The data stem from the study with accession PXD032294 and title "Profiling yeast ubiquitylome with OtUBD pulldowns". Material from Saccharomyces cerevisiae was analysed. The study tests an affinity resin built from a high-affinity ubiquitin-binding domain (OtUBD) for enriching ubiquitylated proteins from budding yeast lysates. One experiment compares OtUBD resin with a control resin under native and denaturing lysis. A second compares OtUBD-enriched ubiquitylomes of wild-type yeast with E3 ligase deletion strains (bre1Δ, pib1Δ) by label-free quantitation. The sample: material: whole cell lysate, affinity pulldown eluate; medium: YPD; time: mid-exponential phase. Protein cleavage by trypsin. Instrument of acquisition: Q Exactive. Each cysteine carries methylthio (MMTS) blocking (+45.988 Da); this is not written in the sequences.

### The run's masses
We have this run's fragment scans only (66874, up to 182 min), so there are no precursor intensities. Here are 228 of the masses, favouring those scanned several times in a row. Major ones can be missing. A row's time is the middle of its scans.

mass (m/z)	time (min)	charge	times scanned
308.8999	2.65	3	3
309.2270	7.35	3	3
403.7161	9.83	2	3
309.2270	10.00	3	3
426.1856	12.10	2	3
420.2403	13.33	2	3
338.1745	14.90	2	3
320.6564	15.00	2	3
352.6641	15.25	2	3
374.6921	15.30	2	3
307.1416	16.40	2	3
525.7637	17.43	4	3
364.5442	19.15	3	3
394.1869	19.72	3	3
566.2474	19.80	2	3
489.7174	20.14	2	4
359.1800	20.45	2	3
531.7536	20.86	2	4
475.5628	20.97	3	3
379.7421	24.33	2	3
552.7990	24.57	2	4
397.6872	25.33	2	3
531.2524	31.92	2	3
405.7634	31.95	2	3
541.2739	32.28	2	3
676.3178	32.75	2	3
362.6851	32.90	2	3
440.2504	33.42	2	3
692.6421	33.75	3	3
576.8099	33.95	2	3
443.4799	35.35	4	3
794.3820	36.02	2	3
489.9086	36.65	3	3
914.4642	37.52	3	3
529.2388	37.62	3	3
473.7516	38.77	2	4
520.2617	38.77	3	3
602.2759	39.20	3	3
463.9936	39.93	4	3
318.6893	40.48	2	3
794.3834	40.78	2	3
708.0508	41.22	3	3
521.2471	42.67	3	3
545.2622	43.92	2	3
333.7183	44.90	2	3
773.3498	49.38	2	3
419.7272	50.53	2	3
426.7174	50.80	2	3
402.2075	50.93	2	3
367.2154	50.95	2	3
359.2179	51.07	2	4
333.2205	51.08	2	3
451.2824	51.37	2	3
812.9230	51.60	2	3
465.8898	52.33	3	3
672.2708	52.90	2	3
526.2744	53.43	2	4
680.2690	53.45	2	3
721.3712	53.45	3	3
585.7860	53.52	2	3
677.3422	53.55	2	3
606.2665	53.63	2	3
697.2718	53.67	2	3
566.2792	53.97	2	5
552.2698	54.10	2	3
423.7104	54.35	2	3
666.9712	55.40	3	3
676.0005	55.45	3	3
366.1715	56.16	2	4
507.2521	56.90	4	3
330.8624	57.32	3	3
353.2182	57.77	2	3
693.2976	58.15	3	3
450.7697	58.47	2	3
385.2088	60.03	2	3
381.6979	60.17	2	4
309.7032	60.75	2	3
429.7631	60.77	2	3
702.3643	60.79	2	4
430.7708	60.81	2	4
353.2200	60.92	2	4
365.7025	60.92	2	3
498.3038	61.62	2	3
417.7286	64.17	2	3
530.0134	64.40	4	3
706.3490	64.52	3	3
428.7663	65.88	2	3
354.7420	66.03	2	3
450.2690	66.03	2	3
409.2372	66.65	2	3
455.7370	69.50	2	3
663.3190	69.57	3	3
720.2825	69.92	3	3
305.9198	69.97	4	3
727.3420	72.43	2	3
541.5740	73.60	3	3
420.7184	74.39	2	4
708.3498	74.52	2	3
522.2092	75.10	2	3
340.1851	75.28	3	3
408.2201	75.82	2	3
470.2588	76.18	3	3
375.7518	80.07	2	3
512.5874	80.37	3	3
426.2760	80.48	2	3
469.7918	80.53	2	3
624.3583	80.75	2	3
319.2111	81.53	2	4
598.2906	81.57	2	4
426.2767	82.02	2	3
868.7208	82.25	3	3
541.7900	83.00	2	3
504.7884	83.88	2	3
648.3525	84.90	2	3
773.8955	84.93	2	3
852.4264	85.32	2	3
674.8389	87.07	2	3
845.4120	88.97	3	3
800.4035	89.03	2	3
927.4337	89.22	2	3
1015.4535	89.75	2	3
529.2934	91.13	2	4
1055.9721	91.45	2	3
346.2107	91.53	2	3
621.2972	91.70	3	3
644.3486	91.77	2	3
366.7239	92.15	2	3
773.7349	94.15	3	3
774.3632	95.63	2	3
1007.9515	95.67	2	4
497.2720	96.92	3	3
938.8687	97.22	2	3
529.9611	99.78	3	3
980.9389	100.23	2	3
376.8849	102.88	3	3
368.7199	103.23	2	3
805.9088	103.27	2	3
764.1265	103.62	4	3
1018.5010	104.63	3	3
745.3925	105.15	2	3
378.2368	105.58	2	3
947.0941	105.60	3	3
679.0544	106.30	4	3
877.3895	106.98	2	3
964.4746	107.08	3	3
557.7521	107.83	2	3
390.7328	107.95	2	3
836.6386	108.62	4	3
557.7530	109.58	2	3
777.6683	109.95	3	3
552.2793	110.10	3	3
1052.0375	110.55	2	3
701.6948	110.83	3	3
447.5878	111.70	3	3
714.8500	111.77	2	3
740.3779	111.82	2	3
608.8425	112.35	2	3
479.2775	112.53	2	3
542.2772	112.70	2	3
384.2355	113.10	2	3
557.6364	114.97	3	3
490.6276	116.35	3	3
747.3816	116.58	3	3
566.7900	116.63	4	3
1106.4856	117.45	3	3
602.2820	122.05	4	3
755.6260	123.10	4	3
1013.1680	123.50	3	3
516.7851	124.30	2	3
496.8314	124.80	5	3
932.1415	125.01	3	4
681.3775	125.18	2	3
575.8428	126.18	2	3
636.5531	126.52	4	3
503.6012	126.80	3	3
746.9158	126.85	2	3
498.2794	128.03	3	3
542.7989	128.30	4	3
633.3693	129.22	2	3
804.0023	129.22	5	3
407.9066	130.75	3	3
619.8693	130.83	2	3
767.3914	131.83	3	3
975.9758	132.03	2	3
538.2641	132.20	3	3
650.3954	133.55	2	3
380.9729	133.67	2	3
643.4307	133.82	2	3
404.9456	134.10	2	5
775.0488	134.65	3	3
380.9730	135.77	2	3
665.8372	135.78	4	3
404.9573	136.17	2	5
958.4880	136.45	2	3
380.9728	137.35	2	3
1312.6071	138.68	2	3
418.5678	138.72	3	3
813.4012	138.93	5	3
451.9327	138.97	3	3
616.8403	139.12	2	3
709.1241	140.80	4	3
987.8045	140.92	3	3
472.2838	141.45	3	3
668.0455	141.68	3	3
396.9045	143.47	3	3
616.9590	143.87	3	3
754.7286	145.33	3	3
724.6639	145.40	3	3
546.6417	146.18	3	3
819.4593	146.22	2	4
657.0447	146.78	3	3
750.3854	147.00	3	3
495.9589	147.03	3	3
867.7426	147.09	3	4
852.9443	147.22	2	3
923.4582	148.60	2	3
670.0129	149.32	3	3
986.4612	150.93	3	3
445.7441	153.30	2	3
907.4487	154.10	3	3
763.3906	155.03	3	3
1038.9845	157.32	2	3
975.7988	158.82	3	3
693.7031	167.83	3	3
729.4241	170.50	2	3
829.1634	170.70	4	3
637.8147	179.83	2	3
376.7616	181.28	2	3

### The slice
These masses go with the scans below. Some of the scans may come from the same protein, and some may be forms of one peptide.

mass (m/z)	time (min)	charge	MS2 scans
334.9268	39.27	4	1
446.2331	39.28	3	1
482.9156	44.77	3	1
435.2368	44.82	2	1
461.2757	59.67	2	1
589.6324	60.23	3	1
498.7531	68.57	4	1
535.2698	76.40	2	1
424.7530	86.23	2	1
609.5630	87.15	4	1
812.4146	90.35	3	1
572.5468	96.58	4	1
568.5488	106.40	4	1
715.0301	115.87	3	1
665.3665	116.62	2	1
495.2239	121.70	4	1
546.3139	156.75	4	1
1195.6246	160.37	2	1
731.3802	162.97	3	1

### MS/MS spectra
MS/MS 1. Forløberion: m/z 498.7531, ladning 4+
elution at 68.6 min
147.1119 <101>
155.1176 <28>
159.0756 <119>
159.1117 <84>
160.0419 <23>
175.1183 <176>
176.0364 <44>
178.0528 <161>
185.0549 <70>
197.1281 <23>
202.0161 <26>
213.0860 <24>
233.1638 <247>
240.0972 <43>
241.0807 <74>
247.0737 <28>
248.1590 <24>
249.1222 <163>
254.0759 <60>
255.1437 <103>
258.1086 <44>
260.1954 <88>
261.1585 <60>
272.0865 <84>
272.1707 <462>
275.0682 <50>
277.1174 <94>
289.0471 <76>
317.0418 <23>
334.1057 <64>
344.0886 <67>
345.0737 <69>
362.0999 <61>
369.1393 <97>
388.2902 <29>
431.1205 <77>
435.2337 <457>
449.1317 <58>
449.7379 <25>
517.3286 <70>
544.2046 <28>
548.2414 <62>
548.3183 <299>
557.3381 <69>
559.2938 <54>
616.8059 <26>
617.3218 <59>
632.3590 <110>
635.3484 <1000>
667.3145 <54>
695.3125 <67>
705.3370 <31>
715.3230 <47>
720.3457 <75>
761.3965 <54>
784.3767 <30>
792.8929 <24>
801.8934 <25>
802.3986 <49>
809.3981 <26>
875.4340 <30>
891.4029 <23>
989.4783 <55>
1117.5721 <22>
Call: LFEEQLDKNNEDEKLK
Match probability: 0.99
Protein: Mitochondrial import receptor subunit TOM70 (TOM70, P07213)
Peak labels:
* 147.1119 = y1
* 260.1954 = y2
* 388.2902 = y3
* 517.3286 = y4
* 632.3590 = y5
* 761.3965 = y6
* 875.4340 = y7
* 989.4783 = y8
* 1117.5721 = y9
* 559.2938 = y9²⁺
* 616.8059 = y10²⁺
* 801.8934 = y13²⁺
* 261.1585 = b2
* 792.8929 = y13-H2O²⁺
* 233.1638 = a2

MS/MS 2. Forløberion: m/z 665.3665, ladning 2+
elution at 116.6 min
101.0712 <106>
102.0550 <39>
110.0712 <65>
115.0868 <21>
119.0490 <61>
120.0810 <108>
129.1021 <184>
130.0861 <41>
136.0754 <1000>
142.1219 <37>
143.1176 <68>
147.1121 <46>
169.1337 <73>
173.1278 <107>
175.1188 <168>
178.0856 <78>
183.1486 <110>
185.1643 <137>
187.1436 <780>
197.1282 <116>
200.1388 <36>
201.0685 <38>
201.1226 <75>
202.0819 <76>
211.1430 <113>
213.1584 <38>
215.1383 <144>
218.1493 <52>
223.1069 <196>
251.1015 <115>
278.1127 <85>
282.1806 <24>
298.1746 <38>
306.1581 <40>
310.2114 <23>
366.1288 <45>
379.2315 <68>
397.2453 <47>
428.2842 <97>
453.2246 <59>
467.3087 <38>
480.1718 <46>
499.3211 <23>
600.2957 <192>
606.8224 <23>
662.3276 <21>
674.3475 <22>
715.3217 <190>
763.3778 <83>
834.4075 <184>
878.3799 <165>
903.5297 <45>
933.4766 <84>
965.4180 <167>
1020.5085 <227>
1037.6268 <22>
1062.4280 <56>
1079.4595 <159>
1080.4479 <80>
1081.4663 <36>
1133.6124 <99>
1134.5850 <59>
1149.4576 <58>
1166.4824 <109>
Call: VPLSVATELMNR
Match probability: 0.98
Protein: Signal recognition particle subunit SRP72 (SRP72, P38688)
Peak labels:
* 175.1188 = y1
* 662.3276 = y5
* 763.3778 = y6
* 834.4075 = y7
* 933.4766 = y8
* 1020.5085 = y9
* 1133.6124 = y10
* 197.1282 = b2
* 310.2114 = b3
* 397.2453 = b4
* 606.8224 = y11-H2O²⁺
* 379.2315 = b4-H2O
* 169.1337 = a2
* 102.0550 = imm(E)

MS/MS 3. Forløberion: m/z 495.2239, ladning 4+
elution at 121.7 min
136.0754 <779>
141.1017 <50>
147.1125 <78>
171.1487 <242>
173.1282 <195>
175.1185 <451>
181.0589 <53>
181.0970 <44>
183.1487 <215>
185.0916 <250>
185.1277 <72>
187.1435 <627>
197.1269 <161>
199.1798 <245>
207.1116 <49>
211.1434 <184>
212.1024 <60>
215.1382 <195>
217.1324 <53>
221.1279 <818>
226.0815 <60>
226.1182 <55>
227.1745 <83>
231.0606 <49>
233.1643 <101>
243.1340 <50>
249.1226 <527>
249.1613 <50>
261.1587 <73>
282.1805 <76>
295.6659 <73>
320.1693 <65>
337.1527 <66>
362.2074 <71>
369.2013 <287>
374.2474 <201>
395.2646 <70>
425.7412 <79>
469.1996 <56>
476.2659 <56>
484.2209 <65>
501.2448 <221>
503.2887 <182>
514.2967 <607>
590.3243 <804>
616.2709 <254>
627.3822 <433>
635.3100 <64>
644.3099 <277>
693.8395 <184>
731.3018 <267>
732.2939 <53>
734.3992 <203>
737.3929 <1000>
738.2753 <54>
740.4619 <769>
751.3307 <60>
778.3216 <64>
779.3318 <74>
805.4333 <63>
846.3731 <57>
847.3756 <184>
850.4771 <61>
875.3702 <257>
Call: ENKFDDCETLFSEAKR
Match probability: 0.90
Protein: Mitochondrial import receptor subunit TOM70 (TOM70, P07213)
Peak labels:
* 175.1185 = y1
* 374.2474 = y3
* 503.2887 = y4
* 590.3243 = y5
* 295.6659 = y5²⁺
* 737.3929 = y6
* 369.2013 = y6²⁺
* 850.4771 = y7
* 425.7412 = y7²⁺
* 476.2659 = y8²⁺
* 226.0815 = b2-H2O
* 501.2448 = b4-H2O
* 616.2709 = b5-H2O
* 731.3018 = b6-H2O
* 362.2074 = TLF internal

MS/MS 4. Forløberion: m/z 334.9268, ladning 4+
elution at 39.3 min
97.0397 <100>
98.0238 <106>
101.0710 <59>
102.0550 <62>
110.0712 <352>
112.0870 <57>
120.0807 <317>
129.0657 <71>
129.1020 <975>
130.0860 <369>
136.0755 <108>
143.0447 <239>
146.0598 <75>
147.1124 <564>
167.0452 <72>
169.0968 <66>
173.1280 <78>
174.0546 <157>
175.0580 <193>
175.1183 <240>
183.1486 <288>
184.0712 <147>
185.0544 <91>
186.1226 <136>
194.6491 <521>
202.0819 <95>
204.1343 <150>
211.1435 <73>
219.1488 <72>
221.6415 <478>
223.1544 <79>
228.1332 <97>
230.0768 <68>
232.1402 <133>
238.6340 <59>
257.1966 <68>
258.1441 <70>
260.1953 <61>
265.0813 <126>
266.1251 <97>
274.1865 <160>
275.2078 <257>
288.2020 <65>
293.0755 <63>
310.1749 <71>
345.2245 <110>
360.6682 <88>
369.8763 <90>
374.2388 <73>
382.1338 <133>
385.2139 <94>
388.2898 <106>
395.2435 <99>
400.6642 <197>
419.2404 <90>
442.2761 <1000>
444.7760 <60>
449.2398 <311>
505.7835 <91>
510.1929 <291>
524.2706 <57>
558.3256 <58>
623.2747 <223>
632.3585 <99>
Call: NDPLGAHEDIKK
Match probability: 0.99
Protein: Mitochondrial import receptor subunit TOM70 (TOM70, P07213)
Peak labels:
* 147.1124 = y1
* 275.2078 = y2
* 388.2898 = y3
* 194.6491 = y3²⁺
* 632.3585 = y5
* 385.2139 = y6²⁺
* 449.2398 = y8²⁺
* 505.7835 = y9²⁺
* 369.8763 = y10³⁺
* 230.0768 = b2
* 129.1020 = y1-H2O
* 130.0860 = y1-NH3
* 257.1966 = y2-H2O
* 202.0819 = a2
* 266.1251 = GAH internal
* 382.1338 = HED internal
* 102.0550 = imm(E)
* 110.0712 = imm(H)

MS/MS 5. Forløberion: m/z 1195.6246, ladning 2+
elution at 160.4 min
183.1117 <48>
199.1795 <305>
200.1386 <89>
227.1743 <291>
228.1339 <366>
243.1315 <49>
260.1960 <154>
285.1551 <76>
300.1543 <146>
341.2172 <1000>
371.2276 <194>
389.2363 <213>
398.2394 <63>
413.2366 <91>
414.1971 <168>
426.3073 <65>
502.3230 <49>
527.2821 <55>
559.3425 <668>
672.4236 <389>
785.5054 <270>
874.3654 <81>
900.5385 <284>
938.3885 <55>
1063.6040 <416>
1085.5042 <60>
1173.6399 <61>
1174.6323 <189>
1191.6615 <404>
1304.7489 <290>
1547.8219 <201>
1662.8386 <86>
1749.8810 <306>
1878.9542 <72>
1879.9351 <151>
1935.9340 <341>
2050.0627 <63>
Call: IINLGESDNEIQYDILGLEIK selected as M+1
Match probability: 0.90
Protein: Transposon Ty1-ER1 Gag-Pol polyprotein (TY1B-ER1, Q03612) (or a close relative)
Peak labels:
* 260.1960 = y2
* 389.2363 = y3
* 502.3230 = y4
* 559.3425 = y5
* 672.4236 = y6
* 785.5054 = y7
* 900.5385 = y8
* 1063.6040 = y9
* 1191.6615 = y10
* 1304.7489 = y11
* 1547.8219 = y13
* 1662.8386 = y14
* 1749.8810 = y15
* 1878.9542 = y16
* 1935.9340 = y17
* 227.1743 = b2
* 341.2172 = b3
* 1085.5042 = b10
* 371.2276 = y3-H2O
* 1173.6399 = y10-H2O
* 1174.6323 = y10-NH3
* 199.1795 = a2
* 200.1386 = IN-CO internal
* 228.1339 = IN internal
* 243.1315 = EI internal
* 285.1551 = NLG internal
* 300.1543 = LGE internal
* 398.2394 = INLG internal
* 413.2366 = LGLE internal
* 414.1971 = NLGE internal

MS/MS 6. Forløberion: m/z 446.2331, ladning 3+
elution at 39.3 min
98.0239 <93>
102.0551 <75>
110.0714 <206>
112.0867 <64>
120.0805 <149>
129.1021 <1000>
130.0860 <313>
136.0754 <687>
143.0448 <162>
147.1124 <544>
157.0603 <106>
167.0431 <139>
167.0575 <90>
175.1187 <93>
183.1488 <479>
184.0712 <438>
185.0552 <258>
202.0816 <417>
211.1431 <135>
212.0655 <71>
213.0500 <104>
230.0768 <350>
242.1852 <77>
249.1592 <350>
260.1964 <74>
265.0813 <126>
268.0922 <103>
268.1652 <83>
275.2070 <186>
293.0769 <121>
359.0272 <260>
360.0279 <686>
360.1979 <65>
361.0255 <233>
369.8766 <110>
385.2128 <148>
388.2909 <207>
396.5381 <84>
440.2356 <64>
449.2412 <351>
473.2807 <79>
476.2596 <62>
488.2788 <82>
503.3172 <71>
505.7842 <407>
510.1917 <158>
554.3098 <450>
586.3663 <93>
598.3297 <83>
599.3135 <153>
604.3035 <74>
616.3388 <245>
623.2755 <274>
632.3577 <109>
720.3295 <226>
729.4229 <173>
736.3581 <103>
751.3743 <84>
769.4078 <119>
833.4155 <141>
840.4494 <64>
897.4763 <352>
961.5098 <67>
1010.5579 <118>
Same neutral mass as scan 4, in a different charge state and at about the same time. The peaks in common include that scan's y1, y2, y3, y5, y6²⁺, y8²⁺, y9²⁺ and y10³⁺.
Call: NDPLGAHEDIKK
Match probability: 0.99
Protein: Mitochondrial import receptor subunit TOM70 (TOM70, P07213)
Peak labels:
* 147.1124 = y1
* 275.2070 = y2
* 388.2909 = y3
* 503.3172 = y4
* 632.3577 = y5
* 385.2128 = y6²⁺
* 840.4494 = y7
* 897.4763 = y8
* 449.2412 = y8²⁺
* 1010.5579 = y9
* 505.7842 = y9²⁺
* 554.3098 = y10²⁺
* 369.8766 = y10³⁺
* 230.0768 = b2
* 129.1021 = y1-H2O
* 130.0860 = y1-NH3
* 212.0655 = b2-H2O
* 213.0500 = b2-NH3
* 202.0816 = a2
* 268.1652 = PLG internal
* 476.2596 = PLGAH internal
* 102.0551 = imm(E)
* 110.0714 = imm(H)

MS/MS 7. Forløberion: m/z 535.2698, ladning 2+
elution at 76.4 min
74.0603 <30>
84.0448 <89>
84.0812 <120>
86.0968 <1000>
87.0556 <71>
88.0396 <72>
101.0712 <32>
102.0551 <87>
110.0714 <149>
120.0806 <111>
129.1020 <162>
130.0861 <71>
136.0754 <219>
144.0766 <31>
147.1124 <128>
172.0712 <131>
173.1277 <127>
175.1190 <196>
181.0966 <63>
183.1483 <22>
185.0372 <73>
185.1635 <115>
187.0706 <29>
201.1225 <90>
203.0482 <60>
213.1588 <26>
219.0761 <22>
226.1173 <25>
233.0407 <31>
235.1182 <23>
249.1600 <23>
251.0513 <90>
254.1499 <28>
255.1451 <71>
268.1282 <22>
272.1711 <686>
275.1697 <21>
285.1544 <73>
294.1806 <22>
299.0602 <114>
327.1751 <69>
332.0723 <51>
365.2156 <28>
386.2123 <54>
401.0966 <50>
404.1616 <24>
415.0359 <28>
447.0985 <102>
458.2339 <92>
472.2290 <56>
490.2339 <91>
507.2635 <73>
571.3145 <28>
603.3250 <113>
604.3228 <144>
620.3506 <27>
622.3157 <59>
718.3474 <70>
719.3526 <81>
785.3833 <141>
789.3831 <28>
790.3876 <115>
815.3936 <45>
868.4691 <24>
Call: NGLYQEAFK
Match probability: 0.99
Protein: Signal recognition particle subunit SRP72 (SRP72, P38688)
Peak labels:
* 147.1124 = y1
* 294.1806 = y2
* 365.2156 = y3
* 622.3157 = y5
* 785.3833 = y6
* 172.0712 = b2
* 285.1544 = b3
* 129.1020 = y1-H2O
* 130.0861 = y1-NH3
* 268.1282 = b3-NH3
* 87.0556 = a1
* 144.0766 = a2
* 84.0448 = imm(E-H2O)
* 84.0812 = imm(K-NH3)
* 86.0968 = imm(L/I)
* 101.0712 = imm(Q)
* 102.0551 = imm(E)
* 120.0806 = imm(F)
* 136.0754 = imm(Y)

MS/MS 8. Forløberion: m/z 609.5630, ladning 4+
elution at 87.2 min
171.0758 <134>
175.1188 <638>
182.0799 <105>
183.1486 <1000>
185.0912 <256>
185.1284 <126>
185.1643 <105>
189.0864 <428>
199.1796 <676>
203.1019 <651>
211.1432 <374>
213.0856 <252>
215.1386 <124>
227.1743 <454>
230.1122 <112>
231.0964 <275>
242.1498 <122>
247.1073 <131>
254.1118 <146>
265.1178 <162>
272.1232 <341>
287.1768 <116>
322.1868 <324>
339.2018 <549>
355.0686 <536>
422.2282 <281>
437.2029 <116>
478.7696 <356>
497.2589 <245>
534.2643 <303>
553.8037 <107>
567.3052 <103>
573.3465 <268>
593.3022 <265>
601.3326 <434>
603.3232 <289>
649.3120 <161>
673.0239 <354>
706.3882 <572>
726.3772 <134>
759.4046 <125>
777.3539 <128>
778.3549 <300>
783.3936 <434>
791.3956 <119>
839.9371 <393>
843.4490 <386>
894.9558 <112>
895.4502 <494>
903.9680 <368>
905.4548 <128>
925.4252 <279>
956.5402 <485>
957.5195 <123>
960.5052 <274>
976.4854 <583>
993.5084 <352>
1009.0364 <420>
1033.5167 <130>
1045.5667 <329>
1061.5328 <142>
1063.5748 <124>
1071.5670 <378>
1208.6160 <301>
Call: STTEPIQLNN(deam)KHDLHLRPGTY
Match probability: 0.85
Not ruled out: STTEPIQLN(deam)NKHDLHLRPGTY (0.10)
Protein: Transposon Ty1-DR6 Gag polyprotein (TY1A-DR6, P0CX70) (or a close relative)
Peak labels under the best match:
* 182.0799 = y1
* 437.2029 = y4
* 593.3022 = y5
* 706.3882 = y6
* 843.4490 = y7
* 422.2282 = y7²⁺
* 956.5402 = y8
* 478.7696 = y8²⁺
* 1071.5670 = y9
* 1208.6160 = y10
* 726.3772 = y12²⁺
* 783.3936 = y13²⁺
* 839.9371 = y14²⁺
* 903.9680 = y15²⁺
* 960.5052 = y16²⁺
* 1009.0364 = y17²⁺
* 673.0239 = y17³⁺
* 189.0864 = b2
* 265.1178 = y2-H2O
* 894.9558 = y15-H2O²⁺
* 895.4502 = y15-NH3²⁺
* 171.0758 = b2-H2O
* 272.1232 = b3-H2O
* 339.2018 = PIQ internal

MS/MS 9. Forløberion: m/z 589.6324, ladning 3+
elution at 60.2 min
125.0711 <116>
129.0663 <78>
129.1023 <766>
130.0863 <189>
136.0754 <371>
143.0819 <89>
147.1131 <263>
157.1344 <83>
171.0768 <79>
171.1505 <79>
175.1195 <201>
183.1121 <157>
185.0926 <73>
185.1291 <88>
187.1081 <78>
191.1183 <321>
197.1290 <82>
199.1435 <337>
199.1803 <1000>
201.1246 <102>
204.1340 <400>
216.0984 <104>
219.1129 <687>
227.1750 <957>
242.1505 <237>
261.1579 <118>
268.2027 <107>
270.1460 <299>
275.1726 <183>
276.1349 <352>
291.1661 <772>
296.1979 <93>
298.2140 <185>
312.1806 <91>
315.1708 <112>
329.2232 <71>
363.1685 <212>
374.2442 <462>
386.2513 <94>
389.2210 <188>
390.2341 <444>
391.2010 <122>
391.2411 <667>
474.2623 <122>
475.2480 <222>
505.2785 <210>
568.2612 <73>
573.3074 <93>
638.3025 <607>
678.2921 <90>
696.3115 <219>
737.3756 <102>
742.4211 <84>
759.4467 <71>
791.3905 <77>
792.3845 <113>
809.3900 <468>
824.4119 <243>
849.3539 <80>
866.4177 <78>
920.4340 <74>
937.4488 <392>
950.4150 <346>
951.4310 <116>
Call: ALKLDSNNSSVYYHR
Match probability: 0.90
Protein: Mitochondrial import receptor subunit TOM70 (TOM70, P07213)
Peak labels:
* 175.1195 = y1
* 312.1806 = y2
* 475.2480 = y3
* 638.3025 = y4
* 737.3756 = y5
* 824.4119 = y6
* 185.1291 = b2
* 742.4211 = b7
* 296.1979 = b3-NH3
* 157.1344 = a2
* 136.0754 = imm(Y)

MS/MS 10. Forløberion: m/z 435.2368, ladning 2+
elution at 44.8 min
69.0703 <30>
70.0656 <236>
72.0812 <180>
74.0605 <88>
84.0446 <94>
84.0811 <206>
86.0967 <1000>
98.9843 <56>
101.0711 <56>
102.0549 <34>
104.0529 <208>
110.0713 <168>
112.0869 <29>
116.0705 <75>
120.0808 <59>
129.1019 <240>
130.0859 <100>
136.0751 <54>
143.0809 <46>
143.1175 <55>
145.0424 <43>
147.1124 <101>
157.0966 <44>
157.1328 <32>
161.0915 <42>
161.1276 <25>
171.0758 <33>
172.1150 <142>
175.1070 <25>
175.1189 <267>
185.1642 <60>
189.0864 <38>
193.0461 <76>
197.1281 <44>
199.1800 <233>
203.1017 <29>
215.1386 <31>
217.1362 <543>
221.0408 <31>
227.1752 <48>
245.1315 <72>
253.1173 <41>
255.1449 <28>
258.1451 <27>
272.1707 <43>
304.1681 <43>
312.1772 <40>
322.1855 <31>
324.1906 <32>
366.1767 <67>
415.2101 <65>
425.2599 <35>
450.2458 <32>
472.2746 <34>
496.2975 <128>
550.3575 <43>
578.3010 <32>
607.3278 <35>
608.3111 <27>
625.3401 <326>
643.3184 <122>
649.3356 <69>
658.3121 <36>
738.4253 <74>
Call: MIEALHR
Match probability: 0.99
Protein: Sodium/potassium exporting P-type ATPase 1 (ENA1, P13587) (or a close relative)
Peak labels:
* 175.1189 = y1
* 312.1772 = y2
* 425.2599 = y3
* 496.2975 = y4
* 625.3401 = y5
* 738.4253 = y6
* 245.1315 = b2
* 607.3278 = y5-H2O
* 608.3111 = y5-NH3
* 304.1681 = y5-H2O²⁺
* 217.1362 = a2
* 322.1855 = ALH internal
* 84.0446 = imm(E-H2O)
* 86.0967 = imm(L/I)
* 102.0549 = imm(E)
* 104.0529 = imm(M)
* 110.0713 = imm(H)
* 112.0869 = imm(R-NH3)

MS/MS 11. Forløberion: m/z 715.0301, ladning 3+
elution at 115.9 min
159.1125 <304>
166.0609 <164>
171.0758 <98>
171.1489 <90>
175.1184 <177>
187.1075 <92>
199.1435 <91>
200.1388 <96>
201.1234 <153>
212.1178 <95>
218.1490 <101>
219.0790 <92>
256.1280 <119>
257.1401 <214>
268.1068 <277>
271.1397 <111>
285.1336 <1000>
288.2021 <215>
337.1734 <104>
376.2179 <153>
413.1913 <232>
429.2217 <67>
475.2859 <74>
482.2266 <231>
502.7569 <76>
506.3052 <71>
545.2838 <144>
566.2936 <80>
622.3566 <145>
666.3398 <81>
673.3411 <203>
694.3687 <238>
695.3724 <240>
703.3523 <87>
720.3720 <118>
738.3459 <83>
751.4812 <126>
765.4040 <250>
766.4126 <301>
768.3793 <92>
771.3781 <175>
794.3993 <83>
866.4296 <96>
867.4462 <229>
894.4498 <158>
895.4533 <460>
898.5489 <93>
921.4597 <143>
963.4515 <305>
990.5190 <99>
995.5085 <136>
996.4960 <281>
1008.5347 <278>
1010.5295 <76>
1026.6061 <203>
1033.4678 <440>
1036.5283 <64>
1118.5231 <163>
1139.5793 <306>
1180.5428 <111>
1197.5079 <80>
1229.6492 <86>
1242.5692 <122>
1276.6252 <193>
Call: FHQAGINVHMLTGDFVGTAK
Match probability: 0.99
Protein: Sodium/potassium exporting P-type ATPase 1 (ENA1, P13587) (or a close relative)
Peak labels:
* 218.1490 = y2
* 376.2179 = y4
* 475.2859 = y5
* 622.3566 = y6
* 794.3993 = y8
* 895.4533 = y9
* 1008.5347 = y10
* 1139.5793 = y11
* 1276.6252 = y12
* 285.1336 = b2
* 413.1913 = b3
* 768.3793 = b7
* 867.4462 = b8
* 502.7569 = b9²⁺
* 963.4515 = b18²⁺
* 200.1388 = y2-H2O
* 201.1234 = y2-NH3
* 990.5190 = y10-H2O
* 921.4597 = y18-NH3²⁺
* 1118.5231 = b10-NH3
* 666.3398 = b12-H2O²⁺
* 257.1401 = a2

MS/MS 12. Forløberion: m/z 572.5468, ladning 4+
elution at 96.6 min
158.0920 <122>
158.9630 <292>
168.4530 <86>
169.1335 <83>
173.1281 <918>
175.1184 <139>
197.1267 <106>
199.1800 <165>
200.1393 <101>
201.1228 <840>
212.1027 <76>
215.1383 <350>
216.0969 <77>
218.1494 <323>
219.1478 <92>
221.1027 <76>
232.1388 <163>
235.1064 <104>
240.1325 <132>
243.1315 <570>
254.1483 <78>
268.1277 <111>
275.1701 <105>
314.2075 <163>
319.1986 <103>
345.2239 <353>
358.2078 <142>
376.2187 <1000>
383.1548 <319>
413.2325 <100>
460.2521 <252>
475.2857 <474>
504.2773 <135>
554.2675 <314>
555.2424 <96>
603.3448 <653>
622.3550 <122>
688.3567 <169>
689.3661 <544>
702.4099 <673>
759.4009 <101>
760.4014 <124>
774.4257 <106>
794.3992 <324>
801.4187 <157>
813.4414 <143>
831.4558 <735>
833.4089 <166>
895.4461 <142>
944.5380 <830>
Compared with scan 11, this peptide measures about 144.09 Da heavier. Recurring here: scan 11's y2, y4, y5, y6, y8 and y9.
Call: KFHQAGINVHM(ox)LTGDFVGTAK
Match probability: 0.90
Protein: Sodium/potassium exporting P-type ATPase 1 (ENA1, P13587) (or a close relative)
Peak labels:
* 218.1494 = y2
* 319.1986 = y3
* 376.2187 = y4
* 475.2857 = y5
* 622.3550 = y6
* 794.3992 = y8
* 895.4461 = y9
* 413.2325 = b3
* 833.4089 = b15²⁺
* 200.1393 = y2-H2O
* 201.1228 = y2-NH3
* 358.2078 = y4-H2O

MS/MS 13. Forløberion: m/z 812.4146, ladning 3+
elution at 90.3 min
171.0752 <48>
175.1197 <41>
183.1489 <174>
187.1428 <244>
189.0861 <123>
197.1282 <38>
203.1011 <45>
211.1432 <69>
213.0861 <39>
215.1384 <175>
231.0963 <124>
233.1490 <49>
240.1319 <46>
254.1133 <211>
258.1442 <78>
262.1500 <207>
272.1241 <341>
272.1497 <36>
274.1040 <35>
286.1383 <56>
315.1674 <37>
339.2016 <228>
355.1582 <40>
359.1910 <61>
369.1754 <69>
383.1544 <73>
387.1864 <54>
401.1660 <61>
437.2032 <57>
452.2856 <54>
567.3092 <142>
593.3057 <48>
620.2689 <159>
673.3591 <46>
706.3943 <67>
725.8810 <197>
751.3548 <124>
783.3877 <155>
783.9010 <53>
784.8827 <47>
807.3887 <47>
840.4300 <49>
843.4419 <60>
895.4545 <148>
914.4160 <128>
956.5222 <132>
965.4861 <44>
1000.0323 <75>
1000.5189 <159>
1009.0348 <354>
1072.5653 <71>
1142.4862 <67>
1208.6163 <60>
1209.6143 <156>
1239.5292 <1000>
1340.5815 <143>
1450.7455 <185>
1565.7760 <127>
Same neutral mass as scan 8, in a different charge state, but 3 min later. A modification may sit on another residue here, which would move the fragments between the two sites. The peaks in common include that scan's y4, y5, y6, y7, y8, y10, y13²⁺ and y17²⁺.
Call: STTEPIQLN(deam)NKHDLHLRPGTY
Match probability: 0.95
Protein: Transposon Ty1-DR6 Gag polyprotein (TY1A-DR6, P0CX70) (or a close relative)
Peak labels:
* 437.2032 = y4
* 593.3057 = y5
* 706.3943 = y6
* 843.4419 = y7
* 956.5222 = y8
* 1208.6163 = y10
* 1450.7455 = y12
* 725.8810 = y12²⁺
* 1565.7760 = y13
* 783.3877 = y13²⁺
* 1009.0348 = y17²⁺
* 189.0861 = b2
* 1000.0323 = b17²⁺
* 895.4545 = y15-NH3²⁺
* 1000.5189 = y17-NH3²⁺
* 171.0752 = b2-H2O
* 272.1241 = b3-H2O
* 401.1660 = b4-H2O
* 1209.6143 = b11-H2O
* 339.2016 = PIQ internal
* 452.2856 = PIQL internal
* 567.3092 = PIQLN(deam) internal

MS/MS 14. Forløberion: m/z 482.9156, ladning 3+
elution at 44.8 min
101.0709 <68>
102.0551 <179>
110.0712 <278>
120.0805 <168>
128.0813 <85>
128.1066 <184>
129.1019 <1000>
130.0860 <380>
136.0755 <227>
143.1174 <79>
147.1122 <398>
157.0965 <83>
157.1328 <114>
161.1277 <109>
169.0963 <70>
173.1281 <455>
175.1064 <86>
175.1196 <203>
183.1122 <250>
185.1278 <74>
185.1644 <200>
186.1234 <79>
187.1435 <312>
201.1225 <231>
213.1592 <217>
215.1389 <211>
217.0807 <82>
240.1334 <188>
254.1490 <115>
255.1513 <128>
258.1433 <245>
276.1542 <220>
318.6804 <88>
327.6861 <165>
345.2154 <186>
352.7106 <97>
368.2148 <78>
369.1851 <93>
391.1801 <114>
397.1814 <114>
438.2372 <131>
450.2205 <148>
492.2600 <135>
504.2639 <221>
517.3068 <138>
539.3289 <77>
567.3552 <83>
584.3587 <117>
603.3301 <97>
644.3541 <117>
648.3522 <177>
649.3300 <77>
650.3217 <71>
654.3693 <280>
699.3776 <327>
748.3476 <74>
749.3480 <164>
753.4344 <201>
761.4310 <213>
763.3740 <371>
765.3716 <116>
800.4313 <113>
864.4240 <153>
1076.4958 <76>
Call: IEKTENEVLDEK
Match probability: 0.99
Protein: Ribosome biogenesis protein MAK21 (MAK21, Q12176)
Peak labels:
* 147.1122 = y1
* 276.1542 = y2
* 391.1801 = y3
* 504.2639 = y4
* 603.3301 = y5
* 1076.4958 = y9
* 129.1019 = y1-H2O
* 130.0860 = y1-NH3
* 258.1433 = y2-H2O
* 215.1389 = a2
* 102.0551 = imm(E)

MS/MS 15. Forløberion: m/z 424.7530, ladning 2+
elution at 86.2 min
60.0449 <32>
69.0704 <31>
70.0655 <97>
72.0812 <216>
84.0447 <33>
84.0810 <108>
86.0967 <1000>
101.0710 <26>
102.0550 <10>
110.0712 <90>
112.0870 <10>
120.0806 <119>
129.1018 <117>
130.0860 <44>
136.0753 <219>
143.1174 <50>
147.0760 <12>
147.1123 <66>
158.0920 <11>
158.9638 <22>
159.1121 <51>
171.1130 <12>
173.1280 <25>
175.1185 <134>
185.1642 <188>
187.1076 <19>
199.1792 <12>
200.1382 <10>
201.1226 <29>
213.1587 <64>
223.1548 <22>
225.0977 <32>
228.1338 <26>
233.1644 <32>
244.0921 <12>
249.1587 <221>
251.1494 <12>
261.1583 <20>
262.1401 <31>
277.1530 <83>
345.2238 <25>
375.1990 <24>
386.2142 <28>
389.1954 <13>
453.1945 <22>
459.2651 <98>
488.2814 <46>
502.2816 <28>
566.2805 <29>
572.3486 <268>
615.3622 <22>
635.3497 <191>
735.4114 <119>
Call: IYLNLGR
Match probability: 0.99
Protein: DOCK-like protein 1 (DCK1, Q06409)
Peak labels:
* 175.1185 = y1
* 345.2238 = y3
* 459.2651 = y4
* 572.3486 = y5
* 735.4114 = y6
* 277.1530 = b2
* 158.0920 = y1-NH3
* 249.1587 = a2
* 143.1174 = LG-CO internal
* 171.1130 = LG internal
* 200.1382 = LN-CO internal
* 228.1338 = LN internal
* 86.0967 = imm(L/I)
* 112.0870 = imm(R-NH3)
* 136.0753 = imm(Y)

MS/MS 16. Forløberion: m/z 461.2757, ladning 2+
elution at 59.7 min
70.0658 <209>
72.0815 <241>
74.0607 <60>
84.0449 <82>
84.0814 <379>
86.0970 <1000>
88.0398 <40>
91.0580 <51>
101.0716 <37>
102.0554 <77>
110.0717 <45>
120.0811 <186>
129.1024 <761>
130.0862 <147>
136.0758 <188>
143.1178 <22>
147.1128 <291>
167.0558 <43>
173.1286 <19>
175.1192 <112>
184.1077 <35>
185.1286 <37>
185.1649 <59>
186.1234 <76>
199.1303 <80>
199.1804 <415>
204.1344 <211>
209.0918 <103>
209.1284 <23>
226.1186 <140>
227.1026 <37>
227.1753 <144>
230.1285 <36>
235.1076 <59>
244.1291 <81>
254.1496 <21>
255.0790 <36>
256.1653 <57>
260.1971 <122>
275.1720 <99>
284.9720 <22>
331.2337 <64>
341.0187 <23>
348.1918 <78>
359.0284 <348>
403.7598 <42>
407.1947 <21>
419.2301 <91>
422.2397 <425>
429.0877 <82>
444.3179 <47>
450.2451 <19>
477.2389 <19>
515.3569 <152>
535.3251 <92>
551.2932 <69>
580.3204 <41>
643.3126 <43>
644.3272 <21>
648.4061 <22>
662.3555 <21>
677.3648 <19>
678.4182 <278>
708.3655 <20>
Call: DKYALALK
Match probability: 0.99
Protein: Mitochondrial import receptor subunit TOM70 (TOM70, P07213)
Peak labels:
* 147.1128 = y1
* 260.1971 = y2
* 331.2337 = y3
* 444.3179 = y4
* 515.3569 = y5
* 678.4182 = y6
* 403.7598 = y7²⁺
* 244.1291 = b2
* 407.1947 = b3
* 662.3555 = b6
* 129.1024 = y1-H2O
* 130.0862 = y1-NH3
* 226.1186 = b2-H2O
* 227.1026 = b2-NH3
* 88.0398 = a1
* 256.1653 = ALA internal
* 348.1918 = YAL internal
* 419.2301 = YALA internal
* 84.0814 = imm(K-NH3)
* 86.0970 = imm(L/I)
* 136.0758 = imm(Y)

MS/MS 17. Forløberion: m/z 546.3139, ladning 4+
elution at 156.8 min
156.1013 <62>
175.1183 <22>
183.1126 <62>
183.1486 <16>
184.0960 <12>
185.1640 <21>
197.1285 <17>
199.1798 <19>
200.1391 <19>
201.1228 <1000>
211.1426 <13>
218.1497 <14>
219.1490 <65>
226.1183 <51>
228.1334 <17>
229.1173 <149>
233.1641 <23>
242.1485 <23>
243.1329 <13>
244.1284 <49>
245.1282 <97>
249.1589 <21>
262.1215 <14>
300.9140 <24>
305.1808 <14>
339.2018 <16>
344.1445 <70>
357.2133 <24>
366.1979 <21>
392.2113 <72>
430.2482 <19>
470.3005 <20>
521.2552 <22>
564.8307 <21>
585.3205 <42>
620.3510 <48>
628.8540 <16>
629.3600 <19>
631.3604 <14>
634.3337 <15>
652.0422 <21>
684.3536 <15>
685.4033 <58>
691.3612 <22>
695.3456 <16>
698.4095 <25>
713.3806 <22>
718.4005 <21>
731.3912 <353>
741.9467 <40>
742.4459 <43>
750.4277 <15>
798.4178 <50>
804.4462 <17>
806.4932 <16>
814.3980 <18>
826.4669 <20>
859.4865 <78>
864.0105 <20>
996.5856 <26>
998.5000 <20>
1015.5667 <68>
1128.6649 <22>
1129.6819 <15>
Call: DIDIDKLIQLGVKPLESSAK
Match probability: 0.99
Protein: Signal recognition particle subunit SRP72 (SRP72, P38688)
Peak labels:
* 218.1497 = y2
* 305.1808 = y3
* 392.2113 = y4
* 521.2552 = y5
* 634.3337 = y6
* 731.3912 = y7
* 366.1979 = y7²⁺
* 859.4865 = y8
* 430.2482 = y8²⁺
* 1015.5667 = y10
* 339.2018 = y10³⁺
* 1128.6649 = y11
* 564.8307 = y11²⁺
* 628.8540 = y12²⁺
* 685.4033 = y13²⁺
* 741.9467 = y14²⁺
* 652.0422 = y18³⁺
* 229.1173 = b2
* 344.1445 = b3
* 200.1391 = y2-H2O
* 713.3806 = y7-H2O
* 620.3510 = y12-NH3²⁺
* 201.1228 = a2
* 183.1486 = PL-CO internal
* 211.1426 = PL internal
* 242.1485 = IQ internal
* 243.1329 = LE internal
* 244.1284 = DK internal
* 357.2133 = IDK internal
* 629.3600 = y12²⁺ 13C
* 742.4459 = y14²⁺ 13C

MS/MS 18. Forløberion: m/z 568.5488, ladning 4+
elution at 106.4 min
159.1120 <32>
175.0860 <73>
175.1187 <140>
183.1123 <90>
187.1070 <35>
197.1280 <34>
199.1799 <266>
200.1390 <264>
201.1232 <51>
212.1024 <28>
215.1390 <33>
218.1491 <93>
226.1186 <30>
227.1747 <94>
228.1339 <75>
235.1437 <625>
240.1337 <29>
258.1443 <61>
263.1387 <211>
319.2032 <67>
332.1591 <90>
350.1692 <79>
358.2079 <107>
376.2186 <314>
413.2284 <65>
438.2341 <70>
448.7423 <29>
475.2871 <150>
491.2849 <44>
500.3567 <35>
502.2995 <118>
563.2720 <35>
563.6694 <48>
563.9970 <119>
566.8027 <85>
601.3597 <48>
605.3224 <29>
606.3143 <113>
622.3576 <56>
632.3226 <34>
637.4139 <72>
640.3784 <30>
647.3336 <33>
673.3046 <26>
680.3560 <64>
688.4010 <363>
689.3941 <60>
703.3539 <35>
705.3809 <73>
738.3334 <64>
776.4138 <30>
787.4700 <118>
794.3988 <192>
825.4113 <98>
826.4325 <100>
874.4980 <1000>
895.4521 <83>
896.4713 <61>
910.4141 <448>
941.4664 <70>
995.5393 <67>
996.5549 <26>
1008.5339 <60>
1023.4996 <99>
Against scan 12, this peptide measures about 15.99 Da lighter. The peaks in common include scan 12's b3, y2, y4, y5, y6, y8 and y9. Shifted by that mass, divided by the ion's charge: scan 12's b15²⁺ to 825.4113.
Call: KFHQAGINVHMLTGDFVGTAK
Match probability: 0.99
Protein: Sodium/potassium exporting P-type ATPase 1 (ENA1, P13587) (or a close relative)
Peak labels:
* 218.1491 = y2
* 376.2186 = y4
* 475.2871 = y5
* 622.3576 = y6
* 794.3988 = y8
* 895.4521 = y9
* 1008.5339 = y10
* 413.2284 = b3
* 896.4713 = b8
* 448.7423 = b8²⁺
* 995.5393 = b9
* 566.8027 = b10²⁺
* 632.3226 = b11²⁺
* 825.4113 = b15²⁺
* 200.1390 = y2-H2O
* 201.1232 = y2-NH3
* 358.2079 = y4-H2O
* 605.3224 = y6-NH3
* 680.3560 = b12-NH3²⁺
* 240.1337 = VGT-H2O internal
* 258.1443 = VGT internal

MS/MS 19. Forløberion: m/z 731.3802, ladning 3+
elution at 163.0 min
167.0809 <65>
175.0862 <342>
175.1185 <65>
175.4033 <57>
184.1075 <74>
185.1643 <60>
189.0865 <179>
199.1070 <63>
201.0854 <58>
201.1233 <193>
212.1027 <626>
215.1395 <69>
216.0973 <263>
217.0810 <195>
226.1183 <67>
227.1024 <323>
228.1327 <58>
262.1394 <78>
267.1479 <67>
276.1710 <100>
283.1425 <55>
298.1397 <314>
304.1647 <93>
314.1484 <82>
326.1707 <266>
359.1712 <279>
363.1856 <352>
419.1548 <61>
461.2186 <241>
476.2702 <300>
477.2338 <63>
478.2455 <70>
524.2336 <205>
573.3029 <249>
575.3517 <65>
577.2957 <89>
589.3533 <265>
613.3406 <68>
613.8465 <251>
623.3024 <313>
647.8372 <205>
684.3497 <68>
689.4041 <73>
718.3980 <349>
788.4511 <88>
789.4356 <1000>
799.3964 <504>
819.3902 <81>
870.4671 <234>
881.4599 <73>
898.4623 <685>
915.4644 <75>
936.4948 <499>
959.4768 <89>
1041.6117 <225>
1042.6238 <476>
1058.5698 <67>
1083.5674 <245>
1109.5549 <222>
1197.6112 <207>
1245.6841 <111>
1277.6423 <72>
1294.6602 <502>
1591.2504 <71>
Call: KFPEAPEVPNFFAEILTDK
Match probability: 0.99
Protein: Mitochondrial import receptor subunit TOM70 (TOM70, P07213)
Peak labels:
* 262.1394 = y2
* 363.1856 = y3
* 476.2702 = y4
* 589.3533 = y5
* 718.3980 = y6
* 789.4356 = y7
* 936.4948 = y8
* 1083.5674 = y9
* 1197.6112 = y10
* 1294.6602 = y11
* 647.8372 = y11²⁺
* 276.1710 = b2
* 573.3029 = b5
* 799.3964 = b7
* 898.4623 = b8
* 1109.5549 = b10
* 915.4644 = b16²⁺
* 1277.6423 = y11-NH3
* 870.4671 = a8
* 184.1075 = PN-CO internal
* 189.0865 = TD-CO internal
* 199.1070 = PE-CO internal
* 201.0854 = EA internal
* 212.1027 = PN internal
* 215.1395 = LT internal
* 217.0810 = TD internal
* 227.1024 = PE internal
* 298.1397 = PEA internal
* 326.1707 = PEV internal
* 359.1712 = PNF internal
* 524.2336 = PEAPE internal
* 623.3024 = PEAPEV internal

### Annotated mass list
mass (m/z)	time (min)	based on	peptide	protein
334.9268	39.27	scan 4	NDPLGAHEDIKK	TOM70
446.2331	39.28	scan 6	NDPLGAHEDIKK	TOM70
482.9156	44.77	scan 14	IEKTENEVLDEK	MAK21
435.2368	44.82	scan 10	MIEALHR	ENA1 (or a close relative)
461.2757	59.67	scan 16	DKYALALK	TOM70
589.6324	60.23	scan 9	ALKLDSNNSSVYYHR	TOM70
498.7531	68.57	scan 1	LFEEQLDKNNEDEKLK	TOM70
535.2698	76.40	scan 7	NGLYQEAFK	SRP72
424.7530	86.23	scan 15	IYLNLGR	DCK1
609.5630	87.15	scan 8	STTEPIQLNN(deam)KHDLHLRPGTY (site uncertain)	TY1A-DR6 (or a close relative)
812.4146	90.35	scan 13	STTEPIQLN(deam)NKHDLHLRPGTY	TY1A-DR6 (or a close relative)
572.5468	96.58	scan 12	KFHQAGINVHM(ox)LTGDFVGTAK	ENA1 (or a close relative)
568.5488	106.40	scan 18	KFHQAGINVHMLTGDFVGTAK	ENA1 (or a close relative)
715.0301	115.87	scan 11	FHQAGINVHMLTGDFVGTAK	ENA1 (or a close relative)
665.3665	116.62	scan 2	VPLSVATELMNR	SRP72
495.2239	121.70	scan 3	ENKFDDCETLFSEAKR	TOM70
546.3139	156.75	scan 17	DIDIDKLIQLGVKPLESSAK	SRP72
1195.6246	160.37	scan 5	IINLGESDNEIQYDILGLEIK selected as M+1	TY1B-ER1 (or a close relative)
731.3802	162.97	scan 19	KFPEAPEVPNFFAEILTDK	TOM70

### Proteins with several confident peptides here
- Scans 1, 3, 4, 6, 9, 16 and 19: 6 peptides of Mitochondrial import receptor subunit TOM70 (TOM70, P07213). These scans cover residues 96-103, 311-326, 344-355, 389-403 and 444-478 of its 617 residues.
- Scans 2, 7 and 17: 3 peptides of Signal recognition particle subunit SRP72 (SRP72, P38688). These scans cover residues 132-140, 165-176 and 520-539 of its 640 residues.
- Scans 10, 11, 12 and 18: 3 peptides of Sodium/potassium exporting P-type ATPase 1 (ENA1, P13587). These scans cover residues 661-681 and 741-747 of its 1091 residues. Each could also come from a close relative.